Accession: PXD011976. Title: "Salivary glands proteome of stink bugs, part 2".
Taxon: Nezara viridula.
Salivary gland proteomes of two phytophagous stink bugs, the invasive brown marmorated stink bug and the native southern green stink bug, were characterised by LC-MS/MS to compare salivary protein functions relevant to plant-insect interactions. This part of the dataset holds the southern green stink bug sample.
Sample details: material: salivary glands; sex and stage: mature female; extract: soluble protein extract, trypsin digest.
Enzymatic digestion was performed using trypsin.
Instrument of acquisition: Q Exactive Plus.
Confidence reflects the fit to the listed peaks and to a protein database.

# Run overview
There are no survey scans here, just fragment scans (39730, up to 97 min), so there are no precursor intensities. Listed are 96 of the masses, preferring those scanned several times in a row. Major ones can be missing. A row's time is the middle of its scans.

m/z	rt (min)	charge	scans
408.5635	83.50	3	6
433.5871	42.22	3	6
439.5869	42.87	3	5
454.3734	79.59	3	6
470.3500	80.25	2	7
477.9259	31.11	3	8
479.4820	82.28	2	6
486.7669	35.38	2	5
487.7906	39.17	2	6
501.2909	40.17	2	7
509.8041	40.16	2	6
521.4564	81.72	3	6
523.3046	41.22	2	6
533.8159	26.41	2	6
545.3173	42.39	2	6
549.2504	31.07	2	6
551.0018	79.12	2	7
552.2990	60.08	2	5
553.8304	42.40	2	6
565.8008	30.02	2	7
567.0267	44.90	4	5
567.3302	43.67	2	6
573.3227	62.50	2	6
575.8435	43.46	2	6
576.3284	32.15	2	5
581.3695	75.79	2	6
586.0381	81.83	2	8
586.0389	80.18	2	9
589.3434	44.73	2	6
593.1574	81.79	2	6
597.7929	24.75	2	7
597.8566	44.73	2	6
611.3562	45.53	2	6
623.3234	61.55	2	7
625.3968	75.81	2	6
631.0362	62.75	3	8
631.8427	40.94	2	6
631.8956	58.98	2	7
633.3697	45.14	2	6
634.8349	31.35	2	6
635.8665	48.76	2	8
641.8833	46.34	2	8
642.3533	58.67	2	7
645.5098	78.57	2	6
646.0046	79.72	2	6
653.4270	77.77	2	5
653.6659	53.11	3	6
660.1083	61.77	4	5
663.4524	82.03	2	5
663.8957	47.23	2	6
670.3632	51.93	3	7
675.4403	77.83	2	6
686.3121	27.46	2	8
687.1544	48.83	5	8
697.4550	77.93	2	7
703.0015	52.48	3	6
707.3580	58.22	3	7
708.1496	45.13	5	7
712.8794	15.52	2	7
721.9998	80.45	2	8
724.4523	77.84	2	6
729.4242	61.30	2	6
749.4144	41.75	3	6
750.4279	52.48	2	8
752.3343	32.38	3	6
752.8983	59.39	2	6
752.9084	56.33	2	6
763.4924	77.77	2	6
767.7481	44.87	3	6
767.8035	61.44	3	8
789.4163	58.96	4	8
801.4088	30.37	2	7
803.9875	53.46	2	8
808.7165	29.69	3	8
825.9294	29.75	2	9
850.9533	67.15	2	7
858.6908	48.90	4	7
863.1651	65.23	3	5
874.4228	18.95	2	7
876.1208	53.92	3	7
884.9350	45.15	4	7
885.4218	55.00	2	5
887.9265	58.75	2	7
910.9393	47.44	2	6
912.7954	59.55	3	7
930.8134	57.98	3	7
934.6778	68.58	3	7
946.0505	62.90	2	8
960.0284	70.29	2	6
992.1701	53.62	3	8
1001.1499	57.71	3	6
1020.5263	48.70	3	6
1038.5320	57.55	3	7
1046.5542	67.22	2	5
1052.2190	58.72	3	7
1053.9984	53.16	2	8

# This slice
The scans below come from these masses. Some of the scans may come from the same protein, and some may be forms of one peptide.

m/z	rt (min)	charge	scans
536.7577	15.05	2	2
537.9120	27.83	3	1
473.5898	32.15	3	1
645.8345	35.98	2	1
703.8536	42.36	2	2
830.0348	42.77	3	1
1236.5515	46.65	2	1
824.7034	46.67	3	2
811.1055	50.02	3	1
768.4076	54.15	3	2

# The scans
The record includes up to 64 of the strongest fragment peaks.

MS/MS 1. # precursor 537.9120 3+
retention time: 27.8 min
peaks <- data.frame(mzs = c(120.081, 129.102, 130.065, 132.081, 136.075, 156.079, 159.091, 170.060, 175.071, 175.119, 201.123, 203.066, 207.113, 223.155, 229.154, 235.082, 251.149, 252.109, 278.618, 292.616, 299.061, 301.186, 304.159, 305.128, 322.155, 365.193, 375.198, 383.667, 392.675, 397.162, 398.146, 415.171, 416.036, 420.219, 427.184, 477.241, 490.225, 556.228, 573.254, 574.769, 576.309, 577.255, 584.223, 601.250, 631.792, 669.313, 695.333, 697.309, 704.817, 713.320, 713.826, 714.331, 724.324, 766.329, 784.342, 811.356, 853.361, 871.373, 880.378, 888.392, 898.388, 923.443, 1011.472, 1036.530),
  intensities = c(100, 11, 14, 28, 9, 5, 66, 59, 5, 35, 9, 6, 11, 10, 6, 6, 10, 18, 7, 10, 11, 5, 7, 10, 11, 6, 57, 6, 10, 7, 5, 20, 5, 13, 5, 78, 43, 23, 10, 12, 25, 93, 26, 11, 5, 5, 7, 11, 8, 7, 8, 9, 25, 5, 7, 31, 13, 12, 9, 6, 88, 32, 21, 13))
Peak assignments:
y1 +R	175.119
y2 +E	304.159
y3 +A	375.198
y4 +D	490.225
y5 +S	577.255
y6 +F	724.324
y7 +S	811.356
y8 +S	898.388
y9 +I	1011.472
y10^2 +H	574.769
y11^2 +N	631.792
y12^2 +Y	713.320
b4	601.250
b5 +I	714.331
b7 +SS	888.392
y8-H2O	880.378
b4-NH3	584.223
b4-NH3^2	292.616
b5-NH3	697.309
b6-NH3	784.342
b6-NH3^2	392.675
b7-NH3	871.373
a2	322.155
a4	573.254
SS internal	175.071
IS internal	201.123
SD internal	203.066
HI-CO internal	223.155
HI internal	251.149
NH internal	252.109
NHI internal	365.193
YNH internal	415.171
immonium F	120.081
immonium Y	136.075
immonium W	159.091
y12^2 M+1	713.826
Proposed sequence: WYNHISSFSDAER
Reliability: 99%
Protein: Elongation factor 1-beta (NEZAVI_LOCUS13767, A0A9P0HPP7)

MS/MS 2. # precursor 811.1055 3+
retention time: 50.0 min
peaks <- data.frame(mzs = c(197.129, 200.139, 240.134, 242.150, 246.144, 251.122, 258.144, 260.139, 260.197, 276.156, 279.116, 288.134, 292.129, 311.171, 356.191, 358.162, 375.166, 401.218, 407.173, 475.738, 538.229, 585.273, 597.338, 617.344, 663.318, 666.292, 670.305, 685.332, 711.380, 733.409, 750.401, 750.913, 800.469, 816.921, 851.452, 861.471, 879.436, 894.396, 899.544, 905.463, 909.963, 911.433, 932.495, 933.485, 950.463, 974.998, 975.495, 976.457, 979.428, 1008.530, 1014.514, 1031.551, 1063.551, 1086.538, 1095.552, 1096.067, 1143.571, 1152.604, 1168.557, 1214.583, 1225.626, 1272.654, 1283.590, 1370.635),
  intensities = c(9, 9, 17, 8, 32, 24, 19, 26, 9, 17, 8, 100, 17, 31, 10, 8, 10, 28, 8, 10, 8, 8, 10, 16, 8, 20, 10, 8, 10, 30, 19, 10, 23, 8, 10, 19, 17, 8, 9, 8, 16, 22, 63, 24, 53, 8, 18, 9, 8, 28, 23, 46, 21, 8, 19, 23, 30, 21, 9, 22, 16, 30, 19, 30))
Peak assignments:
y2 +EK	276.156
y5 +ELV	617.344
y8 +SID	932.495
y9 +V	1031.551
y17^2	974.998
y19^2 +QI	1095.552
b7	800.469
b8 +V	899.544
b11 +EDE	1272.654
b13^2 +KV	750.401
y2-H2O	258.144
y19-H2O^2	1086.538
y20-NH3^2	1143.571
b5-NH3	597.338
IDE internal	358.162
y17^2 M+1	975.495
Proposed sequence: KLQIMSVVEDEKVSIDELVEK
Reliability: 90%
Protein: Elongation factor 1-beta (NEZAVI_LOCUS13767, A0A9P0HPP7)
Apparently also in the isolation window: NIGGHSALEAISDC(+57.02)FQDSSALLK [z=3] - y2 260.197, y7 733.409, y8 861.471, b9 879.436, b10 950.463, y9 1008.530, b11 1063.551, y11 1283.590, y12 1370.635

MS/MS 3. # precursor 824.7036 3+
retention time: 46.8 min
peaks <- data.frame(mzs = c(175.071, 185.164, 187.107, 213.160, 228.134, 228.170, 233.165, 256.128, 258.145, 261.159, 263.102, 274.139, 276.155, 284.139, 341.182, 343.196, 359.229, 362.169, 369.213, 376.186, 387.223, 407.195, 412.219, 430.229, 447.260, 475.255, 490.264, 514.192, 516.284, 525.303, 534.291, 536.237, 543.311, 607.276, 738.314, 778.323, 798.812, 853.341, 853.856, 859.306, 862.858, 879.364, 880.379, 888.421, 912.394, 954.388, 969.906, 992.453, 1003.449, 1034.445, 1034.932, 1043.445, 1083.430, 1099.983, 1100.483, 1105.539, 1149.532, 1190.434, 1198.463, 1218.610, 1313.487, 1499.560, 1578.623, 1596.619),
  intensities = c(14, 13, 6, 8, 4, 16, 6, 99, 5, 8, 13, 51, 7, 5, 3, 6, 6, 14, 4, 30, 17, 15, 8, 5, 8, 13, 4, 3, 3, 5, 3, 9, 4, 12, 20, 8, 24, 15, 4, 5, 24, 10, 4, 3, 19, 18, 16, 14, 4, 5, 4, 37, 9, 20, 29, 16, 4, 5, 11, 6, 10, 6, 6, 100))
Peak assignments:
y2 +EK	276.155
y3 +M	407.195
y4 +E	536.237
y5 +A	607.276
y6 +M	738.314
y7 +D	853.341
y8 +T	954.388
y9 +E	1083.430
y10 +D	1198.463
y11 +D	1313.487
y12 +W	1499.560
y13 +P	1596.619
y13^2	798.812
y14^2 +K	862.858
y15^2 +V	912.394
y16^2 +D	969.906
y17^2 +F	1043.445
y18^2 +L	1099.983
b2 +SS	175.071
b3 +V	274.139
b4 +L	387.223
b5 +F	534.291
y2-H2O	258.145
y14-H2O^2	853.856
y17-NH3^2	1034.932
b3-H2O	256.128
b4-H2O	369.213
b5-H2O	516.284
b8-NH3^2	430.229
a4	359.229
VL-CO internal	185.164
SV internal	187.107
VL internal	213.160
VK internal	228.170
LF-CO internal	233.165
LF internal	261.159
FD internal	263.102
PW internal	284.139
DVK internal	343.196
FDV internal	362.169
LFD internal	376.186
SVLF internal	447.260
VLFD internal	475.255
FDVK internal	490.264
PWDD internal	514.192
y18^2 M+1	1100.483
Proposed sequence: SSVLFDVKPWDDETDMAEMEK
Reliability: 99%
Protein: Elongation factor 1-beta (NEZAVI_LOCUS13767, A0A9P0HPP7)

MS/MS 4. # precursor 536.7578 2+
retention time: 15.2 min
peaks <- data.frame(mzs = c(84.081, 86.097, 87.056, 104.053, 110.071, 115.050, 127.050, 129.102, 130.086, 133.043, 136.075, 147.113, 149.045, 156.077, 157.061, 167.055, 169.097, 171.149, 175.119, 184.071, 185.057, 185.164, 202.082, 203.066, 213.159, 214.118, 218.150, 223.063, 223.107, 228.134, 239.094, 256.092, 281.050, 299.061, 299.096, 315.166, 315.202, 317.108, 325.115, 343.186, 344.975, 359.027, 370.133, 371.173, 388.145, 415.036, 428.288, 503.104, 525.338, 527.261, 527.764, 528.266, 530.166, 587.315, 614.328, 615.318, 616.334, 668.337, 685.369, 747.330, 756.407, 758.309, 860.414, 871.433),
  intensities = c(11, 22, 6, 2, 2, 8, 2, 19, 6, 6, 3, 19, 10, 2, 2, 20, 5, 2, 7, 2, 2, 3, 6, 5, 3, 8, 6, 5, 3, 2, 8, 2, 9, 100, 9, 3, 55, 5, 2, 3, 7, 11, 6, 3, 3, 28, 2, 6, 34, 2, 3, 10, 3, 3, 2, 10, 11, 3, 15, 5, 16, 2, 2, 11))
Peak assignments:
y1 +K	147.113
y2 +A	218.150
y3 +P	315.202
y4 +L	428.288
y5 +P	525.338
y6 +C(+57.02)	685.369
y6^2	343.186
y7 +A	756.407
y8 +D	871.433
b2 +GG	115.050
b3 +S	202.082
b4 +D	317.108
b5 +A	388.145
b8 +C(+57.02)PL	758.309
y1-H2O	129.102
y1-NH3	130.086
y6-NH3	668.337
b3-H2O	184.071
b4-H2O	299.096
b5-H2O	370.133
b6-H2O	530.166
a2	87.056
PA internal	169.097
SD-H2O internal	185.057
SD internal	203.066
C(+57.02)PL internal	371.173
immonium K-NH3	84.081
immonium L/I	86.097
immonium C(cam)	133.043
Proposed sequence: GGSDAC(+57.02)PLPAK
Reliability: 99%
Protein: Elongation factor 1-beta (NEZAVI_LOCUS13767, A0A9P0HPP7)

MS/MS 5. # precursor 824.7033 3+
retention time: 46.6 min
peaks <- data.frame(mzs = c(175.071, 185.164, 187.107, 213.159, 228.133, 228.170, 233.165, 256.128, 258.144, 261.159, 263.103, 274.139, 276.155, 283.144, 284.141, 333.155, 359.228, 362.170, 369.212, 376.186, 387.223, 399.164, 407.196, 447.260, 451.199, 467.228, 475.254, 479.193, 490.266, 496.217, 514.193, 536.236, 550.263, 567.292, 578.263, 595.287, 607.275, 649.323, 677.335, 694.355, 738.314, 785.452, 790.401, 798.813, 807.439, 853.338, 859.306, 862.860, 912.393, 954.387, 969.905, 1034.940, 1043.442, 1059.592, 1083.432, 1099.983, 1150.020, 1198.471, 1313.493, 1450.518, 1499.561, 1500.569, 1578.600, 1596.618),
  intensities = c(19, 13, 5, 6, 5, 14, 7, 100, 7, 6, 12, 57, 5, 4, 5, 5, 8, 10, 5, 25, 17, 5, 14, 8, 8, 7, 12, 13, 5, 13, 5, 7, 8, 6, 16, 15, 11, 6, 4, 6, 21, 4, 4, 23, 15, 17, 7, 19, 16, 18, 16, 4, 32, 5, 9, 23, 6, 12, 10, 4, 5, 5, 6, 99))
Same precursor as scan 3 and at about the same time. Shared peaks include scan 3's y12, y13, y13^2, y14^2, y15^2, y16^2, y17^2 and y18^2.
Peak assignments:
y2 +EK	276.155
y3 +M	407.196
y4 +E	536.236
y5 +A	607.275
y6 +M	738.314
y7 +D	853.338
y8 +T	954.387
y9 +E	1083.432
y11 +DD	1313.493
y12 +W	1499.561
y13 +P	1596.618
y13^2	798.813
y14^2 +K	862.860
y15^2 +V	912.393
y16^2 +D	969.905
y17^2 +F	1043.442
y18^2 +L	1099.983
b2 +SS	175.071
b3 +V	274.139
b4 +L	387.223
b6 +FD	649.323
y2-H2O	258.144
y13-H2O	1578.600
b3-H2O	256.128
b4-H2O	369.212
a4	359.228
VL-CO internal	185.164
SV internal	187.107
VL internal	213.159
VK internal	228.170
LF-CO internal	233.165
LF internal	261.159
FD internal	263.103
PW internal	284.141
FDV internal	362.170
LFD internal	376.186
PWD internal	399.164
SVLF internal	447.260
VLFD internal	475.254
FDVK internal	490.266
PWDD internal	514.193
y12 M+1	1500.569
Proposed sequence: SSVLFDVKPWDDETDMAEMEK
Reliability: 99%
Protein: Elongation factor 1-beta (NEZAVI_LOCUS13767, A0A9P0HPP7)

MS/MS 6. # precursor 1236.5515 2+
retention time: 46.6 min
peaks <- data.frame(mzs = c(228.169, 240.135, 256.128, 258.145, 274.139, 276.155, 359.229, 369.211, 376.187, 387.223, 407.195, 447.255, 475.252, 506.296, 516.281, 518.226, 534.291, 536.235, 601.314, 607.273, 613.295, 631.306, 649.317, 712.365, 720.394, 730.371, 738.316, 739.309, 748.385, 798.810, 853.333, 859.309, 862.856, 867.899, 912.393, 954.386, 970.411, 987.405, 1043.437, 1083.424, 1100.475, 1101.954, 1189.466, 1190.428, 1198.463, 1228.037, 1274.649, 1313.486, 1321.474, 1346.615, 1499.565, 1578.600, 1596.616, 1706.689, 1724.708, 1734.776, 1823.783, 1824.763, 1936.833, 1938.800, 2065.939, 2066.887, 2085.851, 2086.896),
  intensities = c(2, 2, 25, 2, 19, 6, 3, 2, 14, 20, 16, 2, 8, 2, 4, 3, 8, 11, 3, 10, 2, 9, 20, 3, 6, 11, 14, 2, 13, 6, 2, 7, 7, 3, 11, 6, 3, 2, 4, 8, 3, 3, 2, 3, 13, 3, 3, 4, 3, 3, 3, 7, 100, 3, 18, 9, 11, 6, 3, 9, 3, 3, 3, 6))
Same neutral mass as scan 5, in a different charge state and at about the same time. Shared peaks include that scan's y9, y11, y12, y13, y13^2, y14^2, y15^2 and y17^2.
Peak assignments:
y2 +EK	276.155
y3 +M	407.195
y4 +E	536.235
y5 +A	607.273
y6 +M	738.316
y7 +D	853.333
y8 +T	954.386
y9 +E	1083.424
y10 +D	1198.463
y11 +D	1313.486
y12 +W	1499.565
y13 +P	1596.616
y13^2	798.810
y14 +K	1724.708
y14^2	862.856
y15 +V	1823.783
y15^2	912.393
y16 +D	1938.800
y17 +F	2085.851
y17^2	1043.437
b3 +SSV	274.139
b4 +L	387.223
b5 +F	534.291
b6 +D	649.317
b7 +V	748.385
b11	1274.649
b15	1734.776
b15^2	867.899
b17 +MA	1936.833
y2-H2O	258.145
y4-H2O	518.226
y13-H2O	1578.600
y14-H2O	1706.689
b3-H2O	256.128
b4-H2O	369.211
b5-H2O	516.281
b6-H2O	631.306
b7-H2O	730.371
a4	359.229
a5	506.296
a7	720.394
parent-NH3^2	1228.037
VK internal	228.169
LFD internal	376.187
SVLF internal	447.255
VLFD internal	475.252
Proposed sequence: SSVLFDVKPWDDETDMAEMEK
Reliability: 99%
Protein: Elongation factor 1-beta (NEZAVI_LOCUS13767, A0A9P0HPP7)

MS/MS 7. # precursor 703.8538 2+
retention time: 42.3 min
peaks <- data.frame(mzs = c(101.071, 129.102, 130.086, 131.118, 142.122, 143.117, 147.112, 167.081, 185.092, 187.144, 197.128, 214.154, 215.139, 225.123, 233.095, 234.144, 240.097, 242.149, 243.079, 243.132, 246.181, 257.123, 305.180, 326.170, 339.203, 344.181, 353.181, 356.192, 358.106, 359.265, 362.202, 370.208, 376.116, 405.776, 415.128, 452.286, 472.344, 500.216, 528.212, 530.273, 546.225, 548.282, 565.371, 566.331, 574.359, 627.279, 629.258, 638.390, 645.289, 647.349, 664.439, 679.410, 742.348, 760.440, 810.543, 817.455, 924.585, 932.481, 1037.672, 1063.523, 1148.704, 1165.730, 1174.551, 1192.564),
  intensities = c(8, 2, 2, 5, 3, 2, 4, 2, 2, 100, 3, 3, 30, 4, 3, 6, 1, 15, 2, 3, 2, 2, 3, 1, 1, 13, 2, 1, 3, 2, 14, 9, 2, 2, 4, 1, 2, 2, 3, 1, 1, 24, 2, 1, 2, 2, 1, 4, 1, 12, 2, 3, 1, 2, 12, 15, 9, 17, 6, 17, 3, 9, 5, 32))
Peak assignments:
y1 +K	147.112
y2 +S	234.144
y3 +A	305.180
y4 +G	362.202
y5 +W	548.282
y6 +V	647.349
y7 +L	760.440
y8 +G	817.455
y9 +D	932.481
y10 +M	1063.523
y11 +E	1192.564
b2 +TI	215.139
b3 +E	344.181
y1-H2O	129.102
y1-NH3	130.086
y5-H2O	530.273
y11-H2O	1174.551
b2-H2O	197.128
b3-H2O	326.170
b6-H2O	629.258
b7-H2O	742.348
a2	187.144
IE-H2O internal	225.123
IE internal	243.132
EMD-H2O internal	358.106
EMD internal	376.116
Proposed sequence: TIEMDGLVWGASK
Reliability: 99%
Protein: Elongation factor 1-beta (NEZAVI_LOCUS13767, A0A9P0HPP7)
Apparently also in the isolation window: IQQINPQLLLVK [z=2] - b2 242.149, y2 246.181, y3 359.265, b3 370.208, y7 810.543, y8 924.585, y9 1037.672, y10 1165.730

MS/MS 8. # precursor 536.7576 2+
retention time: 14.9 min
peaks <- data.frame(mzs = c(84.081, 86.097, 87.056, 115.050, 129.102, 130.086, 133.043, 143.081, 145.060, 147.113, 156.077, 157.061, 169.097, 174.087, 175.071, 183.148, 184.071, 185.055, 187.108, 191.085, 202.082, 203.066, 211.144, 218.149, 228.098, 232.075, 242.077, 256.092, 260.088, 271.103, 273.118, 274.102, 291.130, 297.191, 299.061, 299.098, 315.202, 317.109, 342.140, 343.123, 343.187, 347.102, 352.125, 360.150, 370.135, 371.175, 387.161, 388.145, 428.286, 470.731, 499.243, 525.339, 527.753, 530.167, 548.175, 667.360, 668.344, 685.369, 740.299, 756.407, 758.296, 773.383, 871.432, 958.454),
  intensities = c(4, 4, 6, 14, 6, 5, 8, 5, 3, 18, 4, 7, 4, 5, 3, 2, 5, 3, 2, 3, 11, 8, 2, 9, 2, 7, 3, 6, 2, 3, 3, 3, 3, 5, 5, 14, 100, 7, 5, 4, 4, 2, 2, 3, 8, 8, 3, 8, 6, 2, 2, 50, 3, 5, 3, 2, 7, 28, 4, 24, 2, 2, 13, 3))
The same precursor as scan 4 and at about the same time. The peaks in common include scan 4's y2, y3, y4, y5, y6, y6^2, y7 and y8.
Peak assignments:
y1 +K	147.113
y2 +A	218.149
y3 +P	315.202
y4 +L	428.286
y5 +P	525.339
y6 +C(+57.02)	685.369
y6^2	343.187
y7 +A	756.407
y8 +D	871.432
b2 +GG	115.050
b3 +S	202.082
b4 +D	317.109
b5 +A	388.145
b6 +C(+57.02)	548.175
y1-H2O	129.102
y1-NH3	130.086
y3-H2O	297.191
y6-NH3	668.344
y9-H2O^2	470.731
y10-H2O^2	499.243
b3-H2O	184.071
b4-H2O	299.098
b5-H2O	370.135
b6-H2O	530.167
b8-H2O	740.299
a2	87.056
a3	174.087
a5	360.150
parent-H2O^2	527.753
GS internal	145.060
PA internal	169.097
SD-CO internal	175.071
PL-CO internal	183.148
SD-H2O internal	185.055
SD internal	203.066
PL internal	211.144
AC(+57.02) internal	232.075
GSD-H2O internal	242.077
SDA-H2O internal	256.092
GSD internal	260.088
SDA internal	274.102
DAC(+57.02) internal	347.102
C(+57.02)PL internal	371.175
immonium K-NH3	84.081
immonium L/I	86.097
immonium C(cam)	133.043
Proposed sequence: GGSDAC(+57.02)PLPAK
Reliability: 99%
Protein: Elongation factor 1-beta (NEZAVI_LOCUS13767, A0A9P0HPP7)

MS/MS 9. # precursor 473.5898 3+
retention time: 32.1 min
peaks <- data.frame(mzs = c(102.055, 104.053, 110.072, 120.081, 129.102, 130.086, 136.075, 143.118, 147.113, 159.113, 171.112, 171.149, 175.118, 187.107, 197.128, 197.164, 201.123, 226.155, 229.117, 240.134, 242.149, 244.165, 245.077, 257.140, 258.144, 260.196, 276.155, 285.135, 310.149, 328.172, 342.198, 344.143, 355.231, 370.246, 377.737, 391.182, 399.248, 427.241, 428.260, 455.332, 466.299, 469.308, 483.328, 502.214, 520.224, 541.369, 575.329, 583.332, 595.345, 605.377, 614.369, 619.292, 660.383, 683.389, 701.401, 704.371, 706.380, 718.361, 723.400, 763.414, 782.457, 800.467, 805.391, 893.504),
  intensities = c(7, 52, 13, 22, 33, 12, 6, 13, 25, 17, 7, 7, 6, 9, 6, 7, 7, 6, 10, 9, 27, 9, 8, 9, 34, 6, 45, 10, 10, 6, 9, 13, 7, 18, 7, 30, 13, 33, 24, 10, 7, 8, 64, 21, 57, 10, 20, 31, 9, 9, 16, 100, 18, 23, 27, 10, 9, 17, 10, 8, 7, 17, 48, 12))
Peak assignments:
y1 +K	147.113
y2 +E	276.155
y3 +D	391.182
y4 +E	520.224
y5 +V	619.292
y5^2	310.149
y6 +V	718.361
y7 +S	805.391
b3 +KLQ	370.246
b4 +I	483.328
b5 +M	614.369
b6 +S	701.401
b7 +V	800.467
y1-H2O	129.102
y1-NH3	130.086
y2-H2O	258.144
y4-H2O	502.214
b4-NH3	466.299
b6-H2O	683.389
b6-H2O^2	342.198
b7-H2O	782.457
a4	455.332
SV-CO internal	159.113
SV internal	187.107
VE-CO internal	201.123
VE internal	229.117
LQ internal	242.149
ED internal	245.077
VED internal	344.143
LQI internal	355.231
immonium E	102.055
immonium M	104.053
Proposed sequence: KLQIMSVVEDEK
Reliability: 99%
Protein: Elongation factor 1-beta (NEZAVI_LOCUS13767, A0A9P0HPP7)
Apparently also in the isolation window: RGNVVGIQTSFLK [z=3] - y2 260.196, b3 328.172, b4 427.241, b6 583.332, y5 595.345, y6 723.400, y8 893.504

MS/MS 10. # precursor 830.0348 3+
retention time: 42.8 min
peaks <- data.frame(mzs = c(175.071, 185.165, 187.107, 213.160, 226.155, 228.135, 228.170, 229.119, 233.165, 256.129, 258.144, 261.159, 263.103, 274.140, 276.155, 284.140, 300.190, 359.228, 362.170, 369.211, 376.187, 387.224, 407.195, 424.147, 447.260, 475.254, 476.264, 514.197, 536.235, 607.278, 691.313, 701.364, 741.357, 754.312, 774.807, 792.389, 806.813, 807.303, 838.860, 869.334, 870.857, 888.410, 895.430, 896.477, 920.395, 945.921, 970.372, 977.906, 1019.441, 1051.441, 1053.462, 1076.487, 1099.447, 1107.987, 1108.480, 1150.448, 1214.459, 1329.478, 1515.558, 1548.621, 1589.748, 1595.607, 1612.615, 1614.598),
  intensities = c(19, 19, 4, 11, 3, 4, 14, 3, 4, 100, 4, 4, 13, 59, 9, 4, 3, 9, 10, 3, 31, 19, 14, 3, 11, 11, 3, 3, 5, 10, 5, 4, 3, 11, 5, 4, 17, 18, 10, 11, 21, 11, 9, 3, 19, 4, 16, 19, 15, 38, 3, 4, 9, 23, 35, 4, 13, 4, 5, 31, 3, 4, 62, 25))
Compared with scan 3, the neutral mass is about 15.99 Da heavier. Recurring here: scan 3's b2, b3, b4, y2, y3, y4 and y5. Moved by the same mass: scan 3's y6 to 754.312, y7 to 869.334, y8 to 970.372, y9 to 1099.447, y10 to 1214.459.
Peak assignments:
y2 +EK	276.155
y3 +M	407.195
y4 +E	536.235
y5 +A	607.278
y6 +M(+15.99)	754.312
y7 +D	869.334
y8 +T	970.372
y9 +E	1099.447
y10 +D	1214.459
y11 +D	1329.478
y12 +W	1515.558
y13 +P	1612.615
y13^2	806.813
y14^2 +K	870.857
y15^2 +V	920.395
y16^2 +D	977.906
y17^2 +F	1051.441
y18^2 +L	1107.987
b2 +SS	175.071
b3 +V	274.140
b4 +L	387.224
y2-H2O	258.144
y13-CH4SO	1548.621
y13-NH3	1595.607
y13-CH4SO^2	774.807
y14-CH4SO^2	838.860
y17-CH4SO^2	1019.441
b3-H2O	256.129
b4-H2O	369.211
a4	359.228
VL-CO internal	185.165
SV internal	187.107
VL internal	213.160
KP internal	226.155
VK internal	228.170
LF-CO internal	233.165
LF internal	261.159
FD internal	263.103
PW internal	284.140
SVL internal	300.190
FDV internal	362.170
LFD internal	376.187
SVLF internal	447.260
VLFD internal	475.254
PWDD internal	514.197
y18^2 M+1	1108.480
Proposed sequence: SSVLFDVKPWDDETDM(+15.99)AEMEK
Reliability: 99%
Protein: Elongation factor 1-beta (NEZAVI_LOCUS13767, A0A9P0HPP7)

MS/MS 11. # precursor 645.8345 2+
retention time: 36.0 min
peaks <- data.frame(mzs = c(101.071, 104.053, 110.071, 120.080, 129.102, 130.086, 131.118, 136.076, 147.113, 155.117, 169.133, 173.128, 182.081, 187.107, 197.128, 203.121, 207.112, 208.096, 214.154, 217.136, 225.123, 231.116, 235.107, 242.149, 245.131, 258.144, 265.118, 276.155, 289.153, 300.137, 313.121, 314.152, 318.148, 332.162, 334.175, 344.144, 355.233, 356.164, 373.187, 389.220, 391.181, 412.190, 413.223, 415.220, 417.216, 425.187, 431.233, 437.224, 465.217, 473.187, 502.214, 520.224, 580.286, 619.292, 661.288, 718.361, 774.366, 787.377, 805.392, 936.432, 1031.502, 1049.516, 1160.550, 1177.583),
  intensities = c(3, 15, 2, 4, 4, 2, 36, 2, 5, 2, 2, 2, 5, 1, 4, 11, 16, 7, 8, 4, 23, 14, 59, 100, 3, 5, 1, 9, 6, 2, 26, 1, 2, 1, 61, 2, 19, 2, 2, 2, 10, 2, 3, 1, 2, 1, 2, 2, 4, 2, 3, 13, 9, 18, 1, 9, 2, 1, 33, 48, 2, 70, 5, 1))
Compared with scan 9, the neutral mass is about 128.09 Da lighter. The peaks in common include scan 9's y1, y2, y3, y4, y5, y6 and y7. Moved by the same mass: that scan's b3 to 242.149 (b2 here), b4 to 355.233 (b3 here).
Peak assignments:
y1 +K	147.113
y2 +E	276.155
y3 +D	391.181
y4 +E	520.224
y5 +V	619.292
y6 +V	718.361
y7 +S	805.392
y8 +M	936.432
y9 +I	1049.516
y10 +Q	1177.583
b2 +LQ	242.149
b3 +I	355.233
y1-H2O	129.102
y1-NH3	130.086
y2-H2O	258.144
y4-H2O	502.214
y7-H2O	787.377
y9-H2O	1031.502
y10-NH3	1160.550
y10-H2O^2	580.286
b2-NH3	225.123
a2	214.154
SV internal	187.107
IM-CO internal	217.136
IM internal	245.131
MSV-H2O internal	300.137
IMS-H2O internal	314.152
MSV internal	318.148
IMS internal	332.162
VED internal	344.144
QIM internal	373.187
SVVE internal	415.220
MSVV internal	417.216
IMSV internal	431.233
VEDE internal	473.187
immonium Q	101.071
immonium M	104.053
Proposed sequence: LQIMSVVEDEK
Reliability: 99%
Protein: Elongation factor 1-beta (NEZAVI_LOCUS13767, A0A9P0HPP7)

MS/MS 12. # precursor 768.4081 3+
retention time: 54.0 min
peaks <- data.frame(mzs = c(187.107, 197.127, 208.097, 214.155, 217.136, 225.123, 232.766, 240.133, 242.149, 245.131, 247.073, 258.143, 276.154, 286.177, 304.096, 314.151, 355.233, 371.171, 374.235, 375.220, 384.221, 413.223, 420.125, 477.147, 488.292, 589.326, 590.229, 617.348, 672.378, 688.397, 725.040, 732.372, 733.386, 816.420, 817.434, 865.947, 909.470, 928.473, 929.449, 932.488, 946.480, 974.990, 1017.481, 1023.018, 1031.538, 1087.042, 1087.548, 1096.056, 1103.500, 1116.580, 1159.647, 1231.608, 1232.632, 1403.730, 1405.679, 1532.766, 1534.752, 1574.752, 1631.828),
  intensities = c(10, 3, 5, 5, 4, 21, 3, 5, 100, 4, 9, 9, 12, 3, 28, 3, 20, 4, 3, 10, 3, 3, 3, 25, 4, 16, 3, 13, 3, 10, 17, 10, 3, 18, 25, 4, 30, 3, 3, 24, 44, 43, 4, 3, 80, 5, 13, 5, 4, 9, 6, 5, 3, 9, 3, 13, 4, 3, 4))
Against scan 2, the neutral mass is about 128.09 Da lighter. Recurring here: scan 2's y2, y5, y8 and y17^2. Shifted by that mass: that scan's b7 to 672.378 (b6 here).
Peak assignments:
y2 +EK	276.154
y3 +V	375.220
y5 +EL	617.348
y6 +D	732.372
y8 +SI	932.488
y10 +KV	1159.647
y12 +DE	1403.730
y13 +E	1532.766
y14 +V	1631.828
y14^2	816.420
y15^2 +V	865.947
y16^2 +S	909.470
y17^2 +M	974.990
y18^2 +I	1031.538
b2 +LQ	242.149
b3 +I	355.233
b6 +MSV	672.378
y2-H2O	258.143
y18-NH3^2	1023.018
y19-NH3^2	1087.042
b2-NH3	225.123
a2	214.155
SV internal	187.107
IM-CO internal	217.136
IM internal	245.131
SVV internal	286.177
y19-NH3^2 M+1	1087.548
Proposed sequence: LQIMSVVEDEKVSIDELVEK
Reliability: 99%
Protein: Elongation factor 1-beta (NEZAVI_LOCUS13767, A0A9P0HPP7)

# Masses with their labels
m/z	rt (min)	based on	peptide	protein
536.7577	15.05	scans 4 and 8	GGSDAC(+57.02)PLPAK	Elongation factor 1-beta (A0A9P0HPP7)
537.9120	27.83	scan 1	WYNHISSFSDAER	Elongation factor 1-beta (A0A9P0HPP7)
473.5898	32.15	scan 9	KLQIMSVVEDEK	Elongation factor 1-beta (A0A9P0HPP7)
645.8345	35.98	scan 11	LQIMSVVEDEK	Elongation factor 1-beta (A0A9P0HPP7)
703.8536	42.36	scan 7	TIEMDGLVWGASK	Elongation factor 1-beta (A0A9P0HPP7)
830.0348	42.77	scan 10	SSVLFDVKPWDDETDM(+15.99)AEMEK	Elongation factor 1-beta (A0A9P0HPP7)
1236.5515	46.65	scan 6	SSVLFDVKPWDDETDMAEMEK	Elongation factor 1-beta (A0A9P0HPP7)
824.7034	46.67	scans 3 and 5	SSVLFDVKPWDDETDMAEMEK	Elongation factor 1-beta (A0A9P0HPP7)
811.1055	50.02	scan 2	KLQIMSVVEDEKVSIDELVEK	Elongation factor 1-beta (A0A9P0HPP7)
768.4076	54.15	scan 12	LQIMSVVEDEKVSIDELVEK	Elongation factor 1-beta (A0A9P0HPP7)

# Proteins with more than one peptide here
- Scans 1, 2, 3, 4, 5, 6, 7, 8, 9, 10, 11 and 12: 8 peptides of Elongation factor 1-beta (NEZAVI_LOCUS13767, A0A9P0HPP7). These scans cover residues 55-67, 84-94, 145-165, 169-181 and 191-211 of its 230 residues.